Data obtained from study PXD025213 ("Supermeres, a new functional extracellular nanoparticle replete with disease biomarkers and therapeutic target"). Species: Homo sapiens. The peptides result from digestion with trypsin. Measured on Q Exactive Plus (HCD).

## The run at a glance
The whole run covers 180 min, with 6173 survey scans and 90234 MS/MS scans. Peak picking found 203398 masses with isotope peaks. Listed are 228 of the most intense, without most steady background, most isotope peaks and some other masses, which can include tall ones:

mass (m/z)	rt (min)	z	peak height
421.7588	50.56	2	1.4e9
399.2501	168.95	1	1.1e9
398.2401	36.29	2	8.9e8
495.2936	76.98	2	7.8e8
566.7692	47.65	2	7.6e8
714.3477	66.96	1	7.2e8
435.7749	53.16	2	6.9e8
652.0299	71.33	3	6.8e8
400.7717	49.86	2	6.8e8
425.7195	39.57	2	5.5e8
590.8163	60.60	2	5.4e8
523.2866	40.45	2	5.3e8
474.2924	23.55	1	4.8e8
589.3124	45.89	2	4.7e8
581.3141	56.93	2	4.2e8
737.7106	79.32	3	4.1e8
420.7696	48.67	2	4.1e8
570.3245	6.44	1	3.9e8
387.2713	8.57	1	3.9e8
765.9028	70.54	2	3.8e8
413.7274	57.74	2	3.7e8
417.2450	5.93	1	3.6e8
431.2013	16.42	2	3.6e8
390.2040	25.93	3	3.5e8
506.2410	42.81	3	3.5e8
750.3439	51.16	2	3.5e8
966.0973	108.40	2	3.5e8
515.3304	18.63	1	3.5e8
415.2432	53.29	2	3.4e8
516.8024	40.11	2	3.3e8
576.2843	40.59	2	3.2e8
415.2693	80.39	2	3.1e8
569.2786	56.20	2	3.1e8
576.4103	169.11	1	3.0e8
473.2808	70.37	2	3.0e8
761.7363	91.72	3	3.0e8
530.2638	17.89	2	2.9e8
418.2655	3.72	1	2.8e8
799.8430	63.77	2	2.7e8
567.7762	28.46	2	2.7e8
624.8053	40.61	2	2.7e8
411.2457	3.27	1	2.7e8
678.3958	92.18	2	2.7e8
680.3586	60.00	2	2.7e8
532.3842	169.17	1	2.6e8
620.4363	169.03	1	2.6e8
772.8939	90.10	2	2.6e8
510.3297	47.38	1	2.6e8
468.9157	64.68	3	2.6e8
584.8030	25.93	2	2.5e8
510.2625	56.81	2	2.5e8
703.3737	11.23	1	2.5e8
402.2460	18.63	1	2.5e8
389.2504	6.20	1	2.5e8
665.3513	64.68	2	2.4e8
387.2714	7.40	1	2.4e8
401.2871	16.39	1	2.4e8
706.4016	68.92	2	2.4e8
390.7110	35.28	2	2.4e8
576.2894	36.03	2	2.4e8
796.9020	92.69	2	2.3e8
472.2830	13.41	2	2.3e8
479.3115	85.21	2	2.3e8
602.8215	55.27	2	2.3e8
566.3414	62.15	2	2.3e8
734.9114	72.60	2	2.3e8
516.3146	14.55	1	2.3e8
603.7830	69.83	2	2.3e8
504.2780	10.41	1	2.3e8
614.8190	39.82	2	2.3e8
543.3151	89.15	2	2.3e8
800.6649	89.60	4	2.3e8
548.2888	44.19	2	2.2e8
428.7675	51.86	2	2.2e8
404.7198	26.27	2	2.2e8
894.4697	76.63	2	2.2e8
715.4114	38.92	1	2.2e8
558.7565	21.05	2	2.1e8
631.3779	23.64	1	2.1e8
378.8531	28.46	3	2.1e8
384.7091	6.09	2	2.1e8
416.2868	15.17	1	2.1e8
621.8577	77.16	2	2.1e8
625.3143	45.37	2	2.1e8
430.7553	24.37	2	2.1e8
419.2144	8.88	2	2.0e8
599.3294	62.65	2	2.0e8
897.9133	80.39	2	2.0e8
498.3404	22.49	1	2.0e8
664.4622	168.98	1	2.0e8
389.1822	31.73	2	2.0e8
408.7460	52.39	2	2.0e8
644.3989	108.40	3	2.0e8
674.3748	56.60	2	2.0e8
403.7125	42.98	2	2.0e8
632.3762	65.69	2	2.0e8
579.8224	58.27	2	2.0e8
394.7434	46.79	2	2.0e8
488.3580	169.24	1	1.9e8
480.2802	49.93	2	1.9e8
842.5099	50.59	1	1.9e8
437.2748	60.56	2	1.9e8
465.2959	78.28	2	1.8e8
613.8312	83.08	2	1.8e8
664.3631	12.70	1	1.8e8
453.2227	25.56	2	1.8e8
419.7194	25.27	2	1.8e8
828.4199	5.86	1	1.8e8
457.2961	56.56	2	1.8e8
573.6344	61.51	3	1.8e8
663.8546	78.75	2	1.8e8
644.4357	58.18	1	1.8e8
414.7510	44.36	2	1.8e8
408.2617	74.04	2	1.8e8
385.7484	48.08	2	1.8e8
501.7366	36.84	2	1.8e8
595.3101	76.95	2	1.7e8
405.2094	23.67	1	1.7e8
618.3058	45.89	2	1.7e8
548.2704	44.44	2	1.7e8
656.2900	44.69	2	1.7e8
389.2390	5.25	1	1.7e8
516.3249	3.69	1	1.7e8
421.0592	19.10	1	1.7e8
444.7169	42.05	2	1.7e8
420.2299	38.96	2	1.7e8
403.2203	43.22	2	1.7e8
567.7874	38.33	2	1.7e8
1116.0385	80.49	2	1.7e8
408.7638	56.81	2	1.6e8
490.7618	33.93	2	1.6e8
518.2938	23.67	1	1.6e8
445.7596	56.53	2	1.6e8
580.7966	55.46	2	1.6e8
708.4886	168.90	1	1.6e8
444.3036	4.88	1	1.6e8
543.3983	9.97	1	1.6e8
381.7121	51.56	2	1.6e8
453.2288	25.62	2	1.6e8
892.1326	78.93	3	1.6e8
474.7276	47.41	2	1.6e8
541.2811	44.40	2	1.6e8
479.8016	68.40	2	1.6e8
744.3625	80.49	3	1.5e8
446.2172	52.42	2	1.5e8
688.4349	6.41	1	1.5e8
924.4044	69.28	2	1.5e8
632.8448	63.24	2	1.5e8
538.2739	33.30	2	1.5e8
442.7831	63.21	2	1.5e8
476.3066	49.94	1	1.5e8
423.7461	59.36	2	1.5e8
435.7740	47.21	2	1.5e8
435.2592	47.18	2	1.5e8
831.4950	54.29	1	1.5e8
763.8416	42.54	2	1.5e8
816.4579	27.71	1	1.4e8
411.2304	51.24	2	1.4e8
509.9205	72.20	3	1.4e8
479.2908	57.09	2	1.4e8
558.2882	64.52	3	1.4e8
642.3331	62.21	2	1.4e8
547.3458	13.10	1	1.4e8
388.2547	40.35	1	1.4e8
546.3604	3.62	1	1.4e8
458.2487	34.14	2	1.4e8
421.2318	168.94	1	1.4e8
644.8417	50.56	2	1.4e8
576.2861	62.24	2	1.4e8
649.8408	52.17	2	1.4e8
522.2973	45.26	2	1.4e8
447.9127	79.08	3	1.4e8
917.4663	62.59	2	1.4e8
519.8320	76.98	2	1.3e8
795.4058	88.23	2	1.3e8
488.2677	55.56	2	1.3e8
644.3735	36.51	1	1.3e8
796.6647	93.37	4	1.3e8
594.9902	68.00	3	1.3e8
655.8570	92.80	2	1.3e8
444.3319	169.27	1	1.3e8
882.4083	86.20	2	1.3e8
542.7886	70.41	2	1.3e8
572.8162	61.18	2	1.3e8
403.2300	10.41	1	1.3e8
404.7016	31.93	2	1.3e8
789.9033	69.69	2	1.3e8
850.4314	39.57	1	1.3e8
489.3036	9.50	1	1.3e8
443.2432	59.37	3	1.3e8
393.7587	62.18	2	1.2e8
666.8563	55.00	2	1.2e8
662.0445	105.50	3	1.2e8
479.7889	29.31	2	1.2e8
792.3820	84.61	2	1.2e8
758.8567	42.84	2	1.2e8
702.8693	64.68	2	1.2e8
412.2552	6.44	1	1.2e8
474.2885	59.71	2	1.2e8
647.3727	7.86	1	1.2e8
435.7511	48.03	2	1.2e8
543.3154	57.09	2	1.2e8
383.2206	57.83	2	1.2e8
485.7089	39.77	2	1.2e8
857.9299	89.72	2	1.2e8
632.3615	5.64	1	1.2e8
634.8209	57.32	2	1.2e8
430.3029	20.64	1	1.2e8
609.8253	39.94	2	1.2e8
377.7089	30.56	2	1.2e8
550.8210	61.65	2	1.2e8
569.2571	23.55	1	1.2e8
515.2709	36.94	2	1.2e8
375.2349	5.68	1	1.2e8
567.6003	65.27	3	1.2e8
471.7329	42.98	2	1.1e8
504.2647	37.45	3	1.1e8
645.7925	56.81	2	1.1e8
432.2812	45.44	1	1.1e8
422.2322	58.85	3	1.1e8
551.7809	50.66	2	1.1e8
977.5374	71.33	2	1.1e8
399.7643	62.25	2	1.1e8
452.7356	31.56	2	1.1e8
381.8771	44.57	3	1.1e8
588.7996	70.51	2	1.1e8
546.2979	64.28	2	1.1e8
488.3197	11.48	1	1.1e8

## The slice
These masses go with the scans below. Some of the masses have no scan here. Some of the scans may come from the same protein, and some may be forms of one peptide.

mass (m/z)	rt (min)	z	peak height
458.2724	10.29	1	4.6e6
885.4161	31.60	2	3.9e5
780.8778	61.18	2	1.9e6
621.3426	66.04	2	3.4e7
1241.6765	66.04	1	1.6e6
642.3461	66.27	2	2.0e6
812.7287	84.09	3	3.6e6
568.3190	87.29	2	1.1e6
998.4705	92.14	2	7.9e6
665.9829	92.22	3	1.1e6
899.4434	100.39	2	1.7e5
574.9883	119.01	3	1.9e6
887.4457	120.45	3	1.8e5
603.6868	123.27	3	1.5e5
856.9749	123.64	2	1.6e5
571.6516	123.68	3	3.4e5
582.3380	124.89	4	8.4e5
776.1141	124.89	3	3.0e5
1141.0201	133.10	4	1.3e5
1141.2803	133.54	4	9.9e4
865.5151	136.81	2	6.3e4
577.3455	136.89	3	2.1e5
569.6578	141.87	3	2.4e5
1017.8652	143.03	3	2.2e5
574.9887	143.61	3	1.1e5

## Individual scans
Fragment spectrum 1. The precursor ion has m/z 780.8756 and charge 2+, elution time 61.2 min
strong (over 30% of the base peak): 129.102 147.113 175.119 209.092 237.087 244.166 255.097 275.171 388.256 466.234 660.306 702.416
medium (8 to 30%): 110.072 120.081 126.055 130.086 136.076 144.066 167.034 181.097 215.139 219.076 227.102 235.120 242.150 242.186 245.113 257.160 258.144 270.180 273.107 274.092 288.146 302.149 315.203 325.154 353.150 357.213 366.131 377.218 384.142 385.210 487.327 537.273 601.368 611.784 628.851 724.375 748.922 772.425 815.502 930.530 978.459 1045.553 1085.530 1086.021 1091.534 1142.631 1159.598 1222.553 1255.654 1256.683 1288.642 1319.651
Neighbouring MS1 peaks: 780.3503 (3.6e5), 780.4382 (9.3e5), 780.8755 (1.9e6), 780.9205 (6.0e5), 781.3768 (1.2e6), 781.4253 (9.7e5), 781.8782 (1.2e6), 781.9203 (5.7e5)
Assigned peaks:
147.113  y1 +K
275.171  y2 +Q
388.256  y3 +I
487.327  y4 +V
601.368  y5 +N
702.416  y6 +T
815.502  y7 +L
930.530  y8 +D
1045.553  y9 +D
1159.598  y10 +N
1288.642  y11 +E
273.107  b2 +[Acetyl]-ET
129.102  y1-H2O
130.086  y1-NH3
257.160  y2-H2O
258.144  y2-NH3
255.097  b2-H2O
384.142  b3-H2O
144.066  a1
245.113  a2
Leading candidate: [Acetyl]-ETENDDLTNVIQK 85%; alternatively other 15%
Protein: Importin-7 (IPO7, O95373)

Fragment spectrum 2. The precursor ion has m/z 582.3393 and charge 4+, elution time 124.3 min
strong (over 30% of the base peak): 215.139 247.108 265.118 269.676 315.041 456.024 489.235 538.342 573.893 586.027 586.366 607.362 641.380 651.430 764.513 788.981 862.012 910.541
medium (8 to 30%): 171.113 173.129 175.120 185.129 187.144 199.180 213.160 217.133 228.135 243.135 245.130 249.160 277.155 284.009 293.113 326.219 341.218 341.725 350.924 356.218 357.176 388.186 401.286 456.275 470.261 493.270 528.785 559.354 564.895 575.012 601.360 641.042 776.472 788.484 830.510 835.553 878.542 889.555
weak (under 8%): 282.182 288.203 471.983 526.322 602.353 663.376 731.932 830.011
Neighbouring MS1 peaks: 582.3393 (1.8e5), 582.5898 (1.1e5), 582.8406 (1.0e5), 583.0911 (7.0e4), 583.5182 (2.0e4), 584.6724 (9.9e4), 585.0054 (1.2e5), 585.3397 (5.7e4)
Assigned peaks:
175.120  y1 +R
288.203  y2 +I
401.286  y3 +I
538.342  y4 +H
269.676  y4^2+
651.430  y5 +L
326.219  y5^2+
764.513  y6 +L
835.553  y7 +A
731.932  y12^2+
788.484  y13^2+ +I
862.012  y14^2+ +F
575.012  y14^3+
910.541  y15^2+ +P
607.362  y15^3+
641.042  y16^3+ +T
293.113  b2 +EY
830.011  y14-CH4SO^2+
878.542  y15-CH4SO^2+
388.186  b3-H2O
489.235  b4-H2O
265.118  a2
185.129  internal AL
187.144  internal IT-CO
215.139  internal IT
217.133  internal PF-CO
245.130  internal PF
249.160  internal YI-CO
277.155  internal YI
641.380  y16^3+ isotope
830.510  y14-CH4SO^2+ isotope
Leading candidate: EYITPFIRPVM[Oxidation]QALLHIIR 99%
Protein: Importin-7 (IPO7, O95373)

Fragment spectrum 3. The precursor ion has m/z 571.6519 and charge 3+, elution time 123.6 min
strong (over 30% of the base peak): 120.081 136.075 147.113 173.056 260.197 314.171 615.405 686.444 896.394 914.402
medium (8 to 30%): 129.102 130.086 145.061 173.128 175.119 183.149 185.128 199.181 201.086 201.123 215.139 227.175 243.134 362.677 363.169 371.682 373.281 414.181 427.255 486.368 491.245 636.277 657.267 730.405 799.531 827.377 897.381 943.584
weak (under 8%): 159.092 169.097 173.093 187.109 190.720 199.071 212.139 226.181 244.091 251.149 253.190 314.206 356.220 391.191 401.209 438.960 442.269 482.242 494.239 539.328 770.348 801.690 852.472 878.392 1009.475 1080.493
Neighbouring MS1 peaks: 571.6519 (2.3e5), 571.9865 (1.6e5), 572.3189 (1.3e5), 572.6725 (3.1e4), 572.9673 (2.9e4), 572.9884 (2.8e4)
Assigned peaks:
147.113  y1 +K
260.197  y2 +L
373.281  y3 +L
486.368  y4 +I
615.405  y5 +E
686.444  y6 +A
799.531  y7 +L
943.584  y9 +GS
173.056  b2 +DG
244.091  b3 +A
494.239  b5 +LH
657.267  b6 +M[Dioxidation]
770.348  b7 +I
827.377  b8 +G
914.402  b9 +S
129.102  y1-H2O
130.086  y1-NH3
896.394  b9-H2O
1009.475  b10-H2O
145.061  a2
173.093  internal AE-CO
173.128  internal SL-CO
185.128  internal AL
199.181  internal IL-CO
201.086  internal AE
201.123  internal SL
215.139  internal EI-CO
227.175  internal IL
243.134  internal EI
251.149  internal LH
314.171  internal LAE
356.220  internal EIL
414.181  internal LHM[Dioxidation]
427.255  internal LAEI
Leading candidate: DGALHM[Dioxidation]IGSLAEILLK 90%
Protein: Importin-7 (IPO7, O95373)

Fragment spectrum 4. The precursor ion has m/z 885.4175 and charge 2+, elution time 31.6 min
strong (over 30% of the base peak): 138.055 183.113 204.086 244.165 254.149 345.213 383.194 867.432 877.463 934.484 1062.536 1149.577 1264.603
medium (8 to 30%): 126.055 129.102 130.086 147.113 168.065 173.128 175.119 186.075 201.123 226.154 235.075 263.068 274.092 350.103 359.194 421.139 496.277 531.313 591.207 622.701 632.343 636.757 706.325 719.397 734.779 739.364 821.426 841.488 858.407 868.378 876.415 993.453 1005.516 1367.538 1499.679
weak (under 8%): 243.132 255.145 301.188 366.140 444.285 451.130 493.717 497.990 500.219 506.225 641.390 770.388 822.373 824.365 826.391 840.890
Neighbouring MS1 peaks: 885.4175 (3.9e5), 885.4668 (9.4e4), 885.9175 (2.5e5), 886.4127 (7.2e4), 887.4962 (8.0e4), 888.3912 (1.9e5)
Assigned peaks:
147.113  y1 +K
244.165  y2 +P
345.213  y3 +T
444.285  y4 +V
531.313  y5 +S
719.397  y7 +ST
877.463  y9 +GT
934.484  y10 +G
1005.516  y11 +A
1062.536  y12 +G
1149.577  y13 +S
1264.603  y14 +D
706.325  y15^2+ +M[Oxidation]
201.123  b2 +VT
359.194  b4 +AS
506.225  b5 +M[Oxidation]
129.102  y1-H2O
130.086  y1-NH3
226.154  y2-H2O
183.113  b2-H2O
254.149  b3-H2O
173.128  a2
876.415  prec-H2O^2+
235.075  internal SM[Oxidation]
263.068  internal M[Oxidation]D
350.103  internal SM[Oxidation]D
421.139  internal ASM[Oxidation]D
Leading candidate: VTASM[Oxidation]DSGAGGTSTSVTPK 99%
Protein: Laminin subunit alpha-3 (LAMA3, Q16787)

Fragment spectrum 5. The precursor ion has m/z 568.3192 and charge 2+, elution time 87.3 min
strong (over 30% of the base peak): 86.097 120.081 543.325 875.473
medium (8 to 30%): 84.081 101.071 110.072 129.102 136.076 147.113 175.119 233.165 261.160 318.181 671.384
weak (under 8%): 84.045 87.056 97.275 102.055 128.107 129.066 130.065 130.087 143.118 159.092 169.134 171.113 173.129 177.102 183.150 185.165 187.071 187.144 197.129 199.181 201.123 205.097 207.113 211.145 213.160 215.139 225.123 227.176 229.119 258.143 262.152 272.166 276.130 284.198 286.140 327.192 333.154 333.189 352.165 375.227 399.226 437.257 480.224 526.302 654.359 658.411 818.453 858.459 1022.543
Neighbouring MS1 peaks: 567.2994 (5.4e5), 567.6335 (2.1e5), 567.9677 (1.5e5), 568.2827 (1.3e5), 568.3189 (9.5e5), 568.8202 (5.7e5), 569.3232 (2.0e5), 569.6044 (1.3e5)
Assigned peaks:
175.119  y1 +R
262.152  y2 +S
333.189  y3 +A
543.325  y5 +PL
272.166  y5^2+
671.384  y6 +Q
818.453  y7 +F
875.473  y8 +G
1022.543  y9 +F
261.160  b2 +LF
318.181  b3 +G
526.302  y5-NH3
654.359  y6-NH3
327.192  y6-H2O^2+
233.165  a2
177.102  internal FG-CO
183.150  internal PL-CO
205.097  internal FG
211.145  internal PL
333.154  internal GFQ
352.165  internal FGF
480.224  internal FGFQ
84.045  immonium Q-NH3
86.097  immonium L/I
101.071  immonium Q
120.081  immonium F
Leading candidate: LFGFQPLASR 99%
Protein: 4-hydroxyphenylpyruvate dioxygenase-like protein (HPDL, Q96IR7)

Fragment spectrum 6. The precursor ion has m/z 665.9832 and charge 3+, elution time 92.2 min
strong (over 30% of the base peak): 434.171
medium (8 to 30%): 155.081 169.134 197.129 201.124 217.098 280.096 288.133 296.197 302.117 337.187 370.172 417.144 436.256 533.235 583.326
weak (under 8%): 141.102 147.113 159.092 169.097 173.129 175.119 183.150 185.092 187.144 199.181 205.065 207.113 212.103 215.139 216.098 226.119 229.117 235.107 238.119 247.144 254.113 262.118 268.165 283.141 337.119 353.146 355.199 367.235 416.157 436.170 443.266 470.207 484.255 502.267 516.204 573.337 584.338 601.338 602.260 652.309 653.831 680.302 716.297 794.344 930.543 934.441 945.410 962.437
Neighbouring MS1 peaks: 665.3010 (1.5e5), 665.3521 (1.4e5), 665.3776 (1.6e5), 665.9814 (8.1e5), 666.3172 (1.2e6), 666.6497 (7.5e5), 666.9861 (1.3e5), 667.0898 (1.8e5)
Assigned peaks:
280.096  y2 +M[Oxidation]N
337.119  y3 +G
434.171  y4 +P
602.260  y6 +PA
716.297  y8 +GG
235.107  b2 +FS
502.267  b5 +APV
601.338  b6 +V
216.098  y2-CH4SO
370.172  y4-CH4SO
416.157  y4-H2O
417.144  y4-NH3
652.309  y8-CH4SO
217.098  b2-H2O
288.133  b3-H2O
484.255  b5-H2O
583.326  b6-H2O
207.113  a2
573.337  a6
212.103  internal GGP
226.119  internal GPA
262.118  internal FGG
268.165  internal APV
283.141  internal GGPA
296.197  internal PVV
302.117  internal PGM[Oxidation]
355.199  internal SAPV
367.235  internal APVV
470.207  internal PAPGM[Oxidation]
533.235  internal PSSFN
680.302  internal PSSFNF
Leading candidate: FSAPVVPSSFNFGGPAPGM[Oxidation]N 90%
Protein: Importin-7 (IPO7, O95373)

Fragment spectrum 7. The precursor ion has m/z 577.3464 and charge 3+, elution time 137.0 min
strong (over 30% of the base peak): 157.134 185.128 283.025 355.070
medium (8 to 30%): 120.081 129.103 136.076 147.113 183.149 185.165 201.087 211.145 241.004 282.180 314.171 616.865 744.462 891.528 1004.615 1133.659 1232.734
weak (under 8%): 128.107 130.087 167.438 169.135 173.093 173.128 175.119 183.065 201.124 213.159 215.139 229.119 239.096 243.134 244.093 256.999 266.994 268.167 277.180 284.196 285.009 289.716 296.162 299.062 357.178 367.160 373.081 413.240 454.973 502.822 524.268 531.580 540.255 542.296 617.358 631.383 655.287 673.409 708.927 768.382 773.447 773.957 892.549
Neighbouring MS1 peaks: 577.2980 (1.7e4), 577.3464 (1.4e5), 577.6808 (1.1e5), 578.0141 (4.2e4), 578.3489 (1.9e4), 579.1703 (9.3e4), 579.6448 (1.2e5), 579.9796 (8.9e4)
Assigned peaks:
147.113  y1 +K
631.383  y5
744.462  y6 +L
891.528  y7 +F
1004.615  y8 +L
1133.659  y9 +E
1232.734  y10 +V
616.865  y10^2+
673.409  y11^2+ +L
708.927  y12^2+ +A
773.447  y13^2+ +E
185.128  b2 +AI
314.171  b3 +E
129.103  y1-H2O
130.087  y1-NH3
296.162  b3-H2O
157.134  a2
173.093  internal EA-CO
185.165  internal LV-CO
201.087  internal EA
201.124  internal VE-CO
213.159  internal LV
215.139  internal IE-CO
229.119  internal VE
243.134  internal IE
244.093  internal NE
284.196  internal ALV
357.178  internal LNE
413.240  internal EALV
120.081  immonium F
Leading candidate: AIEALVELFLNELKK 99%
Protein: Unconventional myosin-XVB (MYO15B, Q96JP2)

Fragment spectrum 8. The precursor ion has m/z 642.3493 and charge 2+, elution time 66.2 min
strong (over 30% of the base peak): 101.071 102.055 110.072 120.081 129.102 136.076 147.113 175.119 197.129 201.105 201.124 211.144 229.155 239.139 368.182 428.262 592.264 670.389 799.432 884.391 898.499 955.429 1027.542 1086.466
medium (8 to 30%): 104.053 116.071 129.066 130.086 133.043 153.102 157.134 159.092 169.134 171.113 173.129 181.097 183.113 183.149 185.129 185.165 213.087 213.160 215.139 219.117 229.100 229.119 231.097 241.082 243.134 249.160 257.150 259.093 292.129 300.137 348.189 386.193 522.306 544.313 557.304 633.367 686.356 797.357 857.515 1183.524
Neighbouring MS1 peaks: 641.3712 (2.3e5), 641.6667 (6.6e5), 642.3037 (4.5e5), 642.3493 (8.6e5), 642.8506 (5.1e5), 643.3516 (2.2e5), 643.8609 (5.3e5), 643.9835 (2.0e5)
Assigned peaks:
175.119  y1 +R
428.262  y4 +PGV
557.304  y5 +E
670.389  y6 +I
799.432  y7 +E
898.499  y8 +V
1027.542  y9 +E
257.150  b2 +[Acetyl]-TL
386.193  b3 +E
239.139  b2-H2O
368.182  b3-H2O
116.071  a1
229.155  a2
102.055  immonium E
Leading candidate: [Acetyl]-TLEVEIEPGVR 75%; alternatively other 25%
Protein: DnaJ homolog subfamily B member 11 (DNAJB11, Q9UBS4), if the peptide is right

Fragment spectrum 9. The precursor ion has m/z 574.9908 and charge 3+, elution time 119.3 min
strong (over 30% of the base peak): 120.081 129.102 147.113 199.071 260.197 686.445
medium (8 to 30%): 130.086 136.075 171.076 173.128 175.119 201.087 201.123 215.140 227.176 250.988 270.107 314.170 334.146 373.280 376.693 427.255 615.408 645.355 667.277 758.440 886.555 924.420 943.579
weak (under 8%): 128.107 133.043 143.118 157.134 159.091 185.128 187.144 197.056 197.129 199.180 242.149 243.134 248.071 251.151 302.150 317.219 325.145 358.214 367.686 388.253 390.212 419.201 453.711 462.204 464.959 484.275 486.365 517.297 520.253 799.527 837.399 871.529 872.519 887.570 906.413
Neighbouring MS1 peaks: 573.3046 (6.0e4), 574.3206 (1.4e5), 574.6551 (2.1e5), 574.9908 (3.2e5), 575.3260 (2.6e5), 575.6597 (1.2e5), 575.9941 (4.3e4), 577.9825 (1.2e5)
Compared with scan 3, the neutral mass is about 10.02 Da heavier. Recurring here: that scan's y1, y2, y3, y4, y5, y6, y7 and y9. Moved by the same mass: that scan's b8 to 837.399, b9 to 924.420.
Assigned peaks:
147.113  y1 +K
260.197  y2 +L
373.280  y3 +L
187.144  y3^2+
486.365  y4 +I
615.408  y5 +E
686.445  y6 +A
799.527  y7 +L
886.555  y8 +S
943.579  y9 +G
199.071  b2 +[Delta:H(2)C(2)]-DG
270.107  b3 +A
520.253  b5 +LH
334.146  b6^2+ +M[Oxidation]
837.399  b8 +IG
419.201  b8^2+
924.420  b9 +S
129.102  y1-H2O
130.086  y1-NH3
325.145  b6-H2O^2+
906.413  b9-H2O
453.711  b9-H2O^2+
171.076  a2
157.134  internal AL-CO
173.128  internal SL-CO
185.128  internal AL
199.180  internal IL-CO
201.087  internal AE
201.123  internal SL
215.140  internal EI-CO
227.176  internal IL
242.149  internal GAL
243.134  internal EI
251.151  internal LH
314.170  internal LAE
427.255  internal LAEI
Leading candidate: [Delta:H(2)C(2)]-DGALHM[Oxidation]IGSLAEILLK 90%
Protein: Importin-7 (IPO7, O95373)

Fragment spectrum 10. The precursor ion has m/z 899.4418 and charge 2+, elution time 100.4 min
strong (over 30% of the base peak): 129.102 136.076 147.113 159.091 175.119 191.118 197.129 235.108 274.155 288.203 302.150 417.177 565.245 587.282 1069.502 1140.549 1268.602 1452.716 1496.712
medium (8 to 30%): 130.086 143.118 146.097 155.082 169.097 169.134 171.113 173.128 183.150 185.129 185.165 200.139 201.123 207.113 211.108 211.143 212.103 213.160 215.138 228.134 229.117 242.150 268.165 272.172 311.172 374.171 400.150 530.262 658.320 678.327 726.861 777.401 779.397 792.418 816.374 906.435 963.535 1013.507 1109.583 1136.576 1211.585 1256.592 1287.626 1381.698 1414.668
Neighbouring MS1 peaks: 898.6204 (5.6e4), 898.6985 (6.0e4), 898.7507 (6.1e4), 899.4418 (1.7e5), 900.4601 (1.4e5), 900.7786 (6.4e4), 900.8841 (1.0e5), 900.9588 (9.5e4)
Assigned peaks:
147.113  y1 +K
565.245  y5
678.327  y6 +L
777.401  y7 +V
906.435  y8 +E
1069.502  y9 +Y
1140.549  y10 +A
1211.585  y11 +A
1268.602  y12 +G
1381.698  y13 +L
1496.712  y14 +D
302.150  b2 +[Delta:H(2)C(2)]-FQ
417.177  b3 +D
530.262  b4 +L
587.282  b5 +G
658.320  b6 +A
129.102  y1-H2O
130.086  y1-NH3
400.150  b3-NH3
146.097  a1
274.155  a2
143.118  internal LG-CO
171.113  internal LG
173.128  internal LS-CO
185.165  internal VL-CO
201.123  internal LS
207.113  internal AY-CO
213.160  internal VL
229.117  internal DL
235.108  internal AY
242.150  internal LGA
136.076  immonium Y
Leading candidate: [Delta:H(2)C(2)]-FQDLGAAYEVLSDSEK 90%
Protein: DnaJ homolog subfamily B member 11 (DNAJB11, Q9UBS4)

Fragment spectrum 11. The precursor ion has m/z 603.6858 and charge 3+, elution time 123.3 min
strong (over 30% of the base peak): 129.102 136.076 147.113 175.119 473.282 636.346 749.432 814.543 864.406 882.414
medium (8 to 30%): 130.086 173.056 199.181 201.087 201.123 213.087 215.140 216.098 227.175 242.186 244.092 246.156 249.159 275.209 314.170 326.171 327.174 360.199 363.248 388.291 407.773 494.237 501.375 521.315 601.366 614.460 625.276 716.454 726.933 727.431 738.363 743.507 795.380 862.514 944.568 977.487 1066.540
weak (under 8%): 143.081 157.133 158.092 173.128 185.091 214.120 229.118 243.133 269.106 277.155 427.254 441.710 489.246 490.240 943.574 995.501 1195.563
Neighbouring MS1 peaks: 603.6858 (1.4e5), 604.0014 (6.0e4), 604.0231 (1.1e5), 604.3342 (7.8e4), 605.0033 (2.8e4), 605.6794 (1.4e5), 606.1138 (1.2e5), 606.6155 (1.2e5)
Compared with scan 3, this peptide measures about 96.10 Da heavier. Shared peaks include that scan's b2, b3, b5 and y1.
Assigned peaks:
147.113  y1 +K
275.209  y2 +K
388.291  y3 +L
501.375  y4 +L
614.460  y5 +I
743.507  y6 +E
814.543  y7 +A
407.773  y7^2+
726.933  y13^2+
173.056  b2 +DG
244.092  b3 +A
494.237  b5 +LH
625.276  b6 +M
738.363  b7 +I
795.380  b8 +G
882.414  b9 +S
441.710  b9^2+
995.501  b10 +L
1066.540  b11 +A
129.102  y1-H2O
130.086  y1-NH3
363.248  y6-H2O^2+
864.406  b9-H2O
977.487  b10-H2O
489.246  b10-H2O^2+
216.098  a3
173.128  internal SL-CO
199.181  internal IL-CO
201.087  internal AE
201.123  internal SL
215.140  internal EI-CO
227.175  internal IL
242.186  internal LK
243.133  internal EI
269.106  internal HM
314.170  internal LAE
427.254  internal LAEI
727.431  y13^2+ isotope
Leading candidate: DGALHMIGSLAEILLKK 99%
Protein: Importin-7 (IPO7, O95373)
Further peaks fit a co-eluting peptide: LYNTLDDLLLYINAR (3+), giving y1 175.119, y2 246.156, b2 277.155, y3 360.199, y4 473.282, y5 636.346, y6 749.432, y7 862.514

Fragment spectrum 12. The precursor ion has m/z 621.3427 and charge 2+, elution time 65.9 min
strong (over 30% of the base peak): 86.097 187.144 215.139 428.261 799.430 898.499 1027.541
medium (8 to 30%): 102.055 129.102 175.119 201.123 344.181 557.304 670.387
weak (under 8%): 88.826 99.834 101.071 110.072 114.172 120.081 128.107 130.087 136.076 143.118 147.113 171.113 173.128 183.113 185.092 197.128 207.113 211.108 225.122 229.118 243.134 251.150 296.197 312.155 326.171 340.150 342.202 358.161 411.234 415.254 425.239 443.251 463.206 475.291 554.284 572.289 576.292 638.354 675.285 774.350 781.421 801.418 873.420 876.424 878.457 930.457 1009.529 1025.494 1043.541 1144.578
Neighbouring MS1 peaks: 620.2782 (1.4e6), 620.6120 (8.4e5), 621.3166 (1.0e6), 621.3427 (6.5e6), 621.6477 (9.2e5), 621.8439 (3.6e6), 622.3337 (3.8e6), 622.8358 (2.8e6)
Assigned peaks:
175.119  y1 +R
428.261  y4 +PGV
557.304  y5 +E
670.387  y6 +I
799.430  y7 +E
898.499  y8 +V
1027.541  y9 +E
215.139  b2 +TL
344.181  b3 +E
443.251  b4 +V
572.289  b5 +E
411.234  y4-NH3
781.421  y7-H2O
1009.529  y9-H2O
197.128  b2-H2O
326.171  b3-H2O
425.239  b4-H2O
554.284  b5-H2O
187.144  a2
415.254  a4
201.123  internal EV-CO
211.108  internal EV-H2O
225.122  internal LE-H2O
229.118  internal EV
243.134  internal LE
340.150  internal EVE-H2O
342.202  internal LEV
358.161  internal EVE
86.097  immonium L/I
102.055  immonium E
Leading candidate: TLEVEIEPGVR 99%
Protein: DnaJ homolog subfamily B member 11 (DNAJB11, Q9UBS4)

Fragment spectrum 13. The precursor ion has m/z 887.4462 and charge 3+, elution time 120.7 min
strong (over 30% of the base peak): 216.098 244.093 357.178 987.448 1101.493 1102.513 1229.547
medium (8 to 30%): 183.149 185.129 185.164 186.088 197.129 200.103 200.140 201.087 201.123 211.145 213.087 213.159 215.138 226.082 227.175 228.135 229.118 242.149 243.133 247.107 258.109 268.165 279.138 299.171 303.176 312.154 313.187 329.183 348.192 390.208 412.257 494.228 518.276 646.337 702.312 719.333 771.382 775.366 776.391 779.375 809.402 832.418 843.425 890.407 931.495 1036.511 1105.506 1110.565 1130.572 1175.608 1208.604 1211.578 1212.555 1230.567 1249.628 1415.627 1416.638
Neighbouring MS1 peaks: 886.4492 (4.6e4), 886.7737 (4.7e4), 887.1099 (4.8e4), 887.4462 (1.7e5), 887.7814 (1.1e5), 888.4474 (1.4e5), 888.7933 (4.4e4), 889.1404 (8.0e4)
Assigned peaks:
303.176  y2 +QR
390.208  y3 +S
518.276  y4 +Q
646.337  y5 +Q
775.366  y6 +E
890.407  y7 +D
987.448  y8 +P
494.228  y8^2+
1101.493  y9 +N
1229.547  y10 +Q
1415.627  y11 +W
244.093  b2 +NE
357.178  b3 +L
719.333  b6 +FSQ
832.418  b7 +L
931.495  b8 +V
1130.572  b10 +AQ
226.082  b2-H2O
702.312  b6-NH3
216.098  a2
329.183  a3
185.164  internal LV-CO
200.103  internal AQ
213.087  internal PD
213.159  internal LV
215.138  internal EL-CO
242.149  internal QL
243.133  internal EL
258.109  internal EQ
299.171  internal VAQ
313.187  internal AQL
348.192  internal LFS
412.257  internal QLVA
1416.638  y11 isotope
Leading candidate: NELFSQLVAQLWQNPDEQQSQR isolated at M+2 99%
Protein: Unconventional myosin-XVB (MYO15B, Q96JP2)

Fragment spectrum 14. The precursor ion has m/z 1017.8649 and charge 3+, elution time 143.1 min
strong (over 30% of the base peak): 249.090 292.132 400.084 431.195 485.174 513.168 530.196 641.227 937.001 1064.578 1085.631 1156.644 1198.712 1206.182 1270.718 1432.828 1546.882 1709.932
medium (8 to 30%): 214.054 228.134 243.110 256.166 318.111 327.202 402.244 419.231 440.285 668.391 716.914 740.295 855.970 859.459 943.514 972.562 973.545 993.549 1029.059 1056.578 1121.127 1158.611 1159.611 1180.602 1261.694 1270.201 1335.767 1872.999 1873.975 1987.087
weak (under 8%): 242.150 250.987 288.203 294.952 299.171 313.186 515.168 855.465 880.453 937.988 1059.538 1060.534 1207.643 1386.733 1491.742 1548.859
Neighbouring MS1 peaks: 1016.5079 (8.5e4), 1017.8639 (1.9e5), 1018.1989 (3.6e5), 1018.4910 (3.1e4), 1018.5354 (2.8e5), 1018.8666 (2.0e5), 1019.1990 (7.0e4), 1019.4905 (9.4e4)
Assigned peaks:
288.203  y2 +LR
402.244  y3 +N
859.459  y7
1085.631  y9 +LL
1198.712  y10 +L
1335.767  y11 +H
668.391  y11^2+
1432.828  y12 +P
716.914  y12^2+
1546.882  y13 +N
1709.932  y14 +Y
855.465  y14^2+
1872.999  y15 +Y
937.001  y15^2+
993.549  y16^2+ +L
1029.059  y17^2+ +A
1064.578  y18^2+ +A
1121.127  y19^2+ +I
1156.644  y20^2+ +A
1206.182  y21^2+ +V
1270.201  y22^2+ +Q
249.090  b2 +TM[Oxidation]
400.084  b3 +C[Trioxidation]
513.168  b4 +L
641.227  b5 +Q
740.295  b6 +V
1261.694  y22-NH3^2+
485.174  a4
228.134  internal QV
242.150  internal LQ
256.166  internal AIA
299.171  internal QVA
327.202  internal AIAA
419.231  internal AALY
Leading candidate: TM[Oxidation]C[Trioxidation]LQVAIAALYYNPHLLLNTLENLR 90%
Protein: Importin-7 (IPO7, O95373)

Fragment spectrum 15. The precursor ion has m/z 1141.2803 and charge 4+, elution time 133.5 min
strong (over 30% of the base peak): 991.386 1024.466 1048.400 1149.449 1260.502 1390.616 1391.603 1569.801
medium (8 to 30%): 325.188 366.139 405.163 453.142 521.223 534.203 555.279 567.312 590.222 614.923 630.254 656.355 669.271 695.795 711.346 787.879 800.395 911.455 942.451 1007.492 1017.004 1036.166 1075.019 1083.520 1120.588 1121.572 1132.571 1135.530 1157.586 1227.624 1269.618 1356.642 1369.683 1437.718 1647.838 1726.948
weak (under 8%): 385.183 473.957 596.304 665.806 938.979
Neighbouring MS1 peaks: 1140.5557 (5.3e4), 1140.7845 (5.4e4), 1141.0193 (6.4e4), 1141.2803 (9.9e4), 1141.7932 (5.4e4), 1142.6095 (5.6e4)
Assigned peaks:
521.223  y5
991.386  y9
1048.400  y10 +G
1149.449  y11 +T
1390.616  y13 +IQ
695.795  y13^2+
405.163  b3 +MIC[Carbamidomethyl]
534.203  b4 +E
1260.502  y12-NH3
630.254  y12-H2O^2+
453.142  internal C[Carbamidomethyl]EY
Leading candidate: MIC[Carbamidomethyl]EYSEEVTPIAVEM[Oxidation]TQHLAMTFNQVIQTGPDEEGSDDK isolated at M+3 25%; alternatively MIC[Carbamidomethyl]EYSEEVTPIAVEMTQHLAM[Oxidation]TFNQVIQTGPDEEGSDDK isolated at M+3 25%; alternatively other 50%
Protein: Importin-7 (IPO7, O95373), if the peptide is right

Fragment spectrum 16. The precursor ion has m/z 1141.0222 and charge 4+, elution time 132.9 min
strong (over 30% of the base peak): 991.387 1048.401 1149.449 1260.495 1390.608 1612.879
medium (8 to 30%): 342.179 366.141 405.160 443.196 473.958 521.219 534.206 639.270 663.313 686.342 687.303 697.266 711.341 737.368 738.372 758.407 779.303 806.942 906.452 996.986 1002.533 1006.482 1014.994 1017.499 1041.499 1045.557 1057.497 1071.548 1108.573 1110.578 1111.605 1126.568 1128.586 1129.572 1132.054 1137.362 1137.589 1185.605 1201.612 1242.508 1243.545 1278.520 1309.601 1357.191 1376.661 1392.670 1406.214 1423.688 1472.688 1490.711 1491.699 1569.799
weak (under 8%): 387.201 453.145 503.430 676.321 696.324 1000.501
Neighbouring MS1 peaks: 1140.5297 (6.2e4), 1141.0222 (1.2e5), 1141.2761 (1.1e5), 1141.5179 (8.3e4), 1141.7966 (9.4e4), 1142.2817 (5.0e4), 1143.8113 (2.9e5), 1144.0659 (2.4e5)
Assigned peaks:
521.219  y5
779.303  y7 +EE
991.387  y9 +PD
1048.401  y10 +G
1149.449  y11 +T
639.270  y12^2+ +Q
1390.608  y13 +I
405.160  b3 +MIC[Carbamidomethyl]
534.206  b4 +E
697.266  b5 +Y
1242.508  b10
1260.495  y12-NH3
342.179  internal NQV
453.145  internal C[Carbamidomethyl]EY
Leading candidate: MIC[Carbamidomethyl]EYSEEVTPIAVEM[Oxidation]TQHLAMTFNQVIQTGPDEEGSDDK isolated at M+2 40%; alternatively MIC[Carbamidomethyl]EYSEEVTPIAVEMTQHLAM[Oxidation]TFNQVIQTGPDEEGSDDK isolated at M+2 40%; alternatively MIC[Carbamidomethyl]EYSEEVTPIAVEM[Oxidation]TQHLAMTFN[Deamidated]QVIQTGPDEEGSDDK isolated at M+1 5%; alternatively other 15%
Protein: Importin-7 (IPO7, O95373)

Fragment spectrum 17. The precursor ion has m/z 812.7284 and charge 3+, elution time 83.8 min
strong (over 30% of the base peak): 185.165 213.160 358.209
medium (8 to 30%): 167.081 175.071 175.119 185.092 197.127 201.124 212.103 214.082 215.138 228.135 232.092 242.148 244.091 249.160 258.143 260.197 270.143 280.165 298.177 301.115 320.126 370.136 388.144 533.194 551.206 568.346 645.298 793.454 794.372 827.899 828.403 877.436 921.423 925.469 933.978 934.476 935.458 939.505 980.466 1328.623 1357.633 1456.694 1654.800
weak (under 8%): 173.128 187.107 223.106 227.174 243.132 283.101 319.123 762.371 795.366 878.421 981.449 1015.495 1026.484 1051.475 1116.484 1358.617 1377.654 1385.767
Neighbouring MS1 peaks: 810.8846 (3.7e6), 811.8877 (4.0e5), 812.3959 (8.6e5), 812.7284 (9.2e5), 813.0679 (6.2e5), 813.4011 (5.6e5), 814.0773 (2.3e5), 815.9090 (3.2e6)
Assigned peaks:
175.119  y1 +R
175.071  b2 +SS
232.092  b3 +G
319.123  b4 +S
214.082  b3-H2O
301.115  b4-H2O
Leading candidate: SSGSVLAGQVNIYSC[Carbamidomethyl]NYSVLC[Carbamidomethyl]R isolated at M+2 40%; alternatively other 60%
Protein: Laminin subunit alpha-3 (LAMA3, Q16787), if the peptide is right

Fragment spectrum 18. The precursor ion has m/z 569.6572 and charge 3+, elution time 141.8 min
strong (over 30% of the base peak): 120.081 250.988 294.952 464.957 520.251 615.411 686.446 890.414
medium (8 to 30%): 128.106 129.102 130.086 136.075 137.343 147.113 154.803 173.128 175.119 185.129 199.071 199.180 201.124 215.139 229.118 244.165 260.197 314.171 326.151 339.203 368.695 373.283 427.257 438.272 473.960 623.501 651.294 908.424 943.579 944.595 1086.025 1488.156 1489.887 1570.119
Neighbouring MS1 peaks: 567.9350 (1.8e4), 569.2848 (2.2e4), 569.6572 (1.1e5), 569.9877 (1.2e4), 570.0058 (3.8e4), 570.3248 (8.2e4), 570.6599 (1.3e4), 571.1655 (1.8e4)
Relative to scan 9, this peptide measures about 16.00 Da lighter. Shared peaks include that scan's b2, b5, y1, y2, y3, y5, y6 and y9. Shifted by that mass, divided by the ion's charge: scan 9's b6^2+ to 326.151, b9 to 908.424.
Assigned peaks:
147.113  y1 +K
260.197  y2 +L
373.283  y3 +L
615.411  y5 +EI
686.446  y6 +A
943.579  y9 +GSL
199.071  b2 +[Delta:H(2)C(2)]-DG
520.251  b5 +ALH
651.294  b6 +M
326.151  b6^2+
908.424  b9 +IGS
129.102  y1-H2O
130.086  y1-NH3
890.414  b9-H2O
173.128  internal SL-CO
185.129  internal AL
201.124  internal SL
314.171  internal LAE
427.257  internal LAEI
Leading candidate: [Delta:H(2)C(2)]-DGALHMIGSLAEILLK 80%; alternatively other 20%
Protein: Importin-7 (IPO7, O95373), if the peptide is right

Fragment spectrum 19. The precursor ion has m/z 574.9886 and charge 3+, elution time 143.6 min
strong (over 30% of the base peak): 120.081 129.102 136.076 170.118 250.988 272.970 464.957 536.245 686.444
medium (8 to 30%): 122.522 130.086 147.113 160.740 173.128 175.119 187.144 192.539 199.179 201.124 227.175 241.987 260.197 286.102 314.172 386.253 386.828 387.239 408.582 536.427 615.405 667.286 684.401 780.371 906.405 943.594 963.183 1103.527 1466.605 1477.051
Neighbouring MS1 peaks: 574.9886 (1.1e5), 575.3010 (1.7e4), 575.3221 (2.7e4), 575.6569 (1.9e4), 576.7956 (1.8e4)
Relative to scan 3, this peptide measures about 10.01 Da heavier. The peaks in common include that scan's y1, y2, y5 and y6. Moved by the same mass: that scan's b6 to 667.286, b7 to 780.371.
Assigned peaks:
147.113  y1 +K
260.197  y2 +L
187.144  y3^2+ +L
615.405  y5 +EI
686.444  y6 +A
286.102  b3 +[Acetyl]-DGA
536.245  b5 +LH
667.286  b6 +M
780.371  b7 +I
129.102  y1-H2O
130.086  y1-NH3
906.405  b9-H2O
314.172  internal LAE
Leading candidate: [Acetyl]-DGALHMIGSLAEILLK 70%; alternatively other 30%
Protein: Importin-7 (IPO7, O95373), if the peptide is right

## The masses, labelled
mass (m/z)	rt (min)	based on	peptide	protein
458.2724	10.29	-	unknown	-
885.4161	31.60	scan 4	VTASM[Oxidation]DSGAGGTSTSVTPK	LAMA3
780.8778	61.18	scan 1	[Acetyl]-ETENDDLTNVIQK	IPO7
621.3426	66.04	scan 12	TLEVEIEPGVR	DNAJB11
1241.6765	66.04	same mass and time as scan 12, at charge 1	TLEVEIEPGVR	DNAJB11
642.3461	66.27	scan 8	[Acetyl]-TLEVEIEPGVR (uncertain)	DNAJB11, if the peptide is right
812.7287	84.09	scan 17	SSGSVLAGQVNIYSC[Carbamidomethyl]NYSVLC[Carbamidomethyl]R isolated at M+2 (only a guess)	LAMA3, if the peptide is right
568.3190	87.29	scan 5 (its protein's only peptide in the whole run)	LFGFQPLASR	HPDL (rests on one peptide)
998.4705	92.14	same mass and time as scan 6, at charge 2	FSAPVVPSSFNFGGPAPGM[Oxidation]N	IPO7
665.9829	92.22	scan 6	FSAPVVPSSFNFGGPAPGM[Oxidation]N	IPO7
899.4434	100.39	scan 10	[Delta:H(2)C(2)]-FQDLGAAYEVLSDSEK	DNAJB11
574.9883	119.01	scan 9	[Delta:H(2)C(2)]-DGALHM[Oxidation]IGSLAEILLK	IPO7
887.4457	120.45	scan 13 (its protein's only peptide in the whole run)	NELFSQLVAQLWQNPDEQQSQR isolated at M+2	MYO15B (rests on one peptide)
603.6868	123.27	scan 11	DGALHMIGSLAEILLKK	IPO7
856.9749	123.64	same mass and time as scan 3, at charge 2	DGALHM[Dioxidation]IGSLAEILLK	IPO7
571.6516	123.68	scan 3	DGALHM[Dioxidation]IGSLAEILLK	IPO7
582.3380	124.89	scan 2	EYITPFIRPVM[Oxidation]QALLHIIR	IPO7
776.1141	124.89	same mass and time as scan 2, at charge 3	EYITPFIRPVM[Oxidation]QALLHIIR	IPO7
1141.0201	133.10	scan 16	MIC[Carbamidomethyl]EYSEEVTPIAVEM[Oxidation]TQHLAMTFNQVIQTGPDEEGSDDK isolated at M+2 (modification uncertain)	IPO7
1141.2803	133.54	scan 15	MIC[Carbamidomethyl]EYSEEVTPIAVEM[Oxidation]TQHLAMTFNQVIQTGPDEEGSDDK isolated at M+3 (only a guess)	IPO7, if the peptide is right
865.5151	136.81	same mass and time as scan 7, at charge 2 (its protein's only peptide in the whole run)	AIEALVELFLNELKK	MYO15B (rests on one peptide)
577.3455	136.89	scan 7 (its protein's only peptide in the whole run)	AIEALVELFLNELKK	MYO15B (rests on one peptide)
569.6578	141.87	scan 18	[Delta:H(2)C(2)]-DGALHMIGSLAEILLK (uncertain)	IPO7, if the peptide is right
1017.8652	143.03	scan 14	TM[Oxidation]C[Trioxidation]LQVAIAALYYNPHLLLNTLENLR	IPO7
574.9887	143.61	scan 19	[Acetyl]-DGALHMIGSLAEILLK (uncertain)	IPO7, if the peptide is right

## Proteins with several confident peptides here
- Scans 1, 2, 3, 6, 9, 11, 14 and 16: 7 peptides of Importin-7 (IPO7, O95373). These scans cover residues 430-446, 533-604, 780-805 and 1019-1038 of its 1038 residues. Scans 15, 18 and 19 may belong here too.
- Scans 7 and 13: 2 peptides of Unconventional myosin-XVB (MYO15B, Q96JP2). These scans cover residues 1611-1632 and 2467-2481 of its 3096 residues.
- Scans 10 and 12: 2 peptides of DnaJ homolog subfamily B member 11 (DNAJB11, Q9UBS4). These scans cover residues 67-82 and 207-217 of its 358 residues. Scan 8 may belong here too.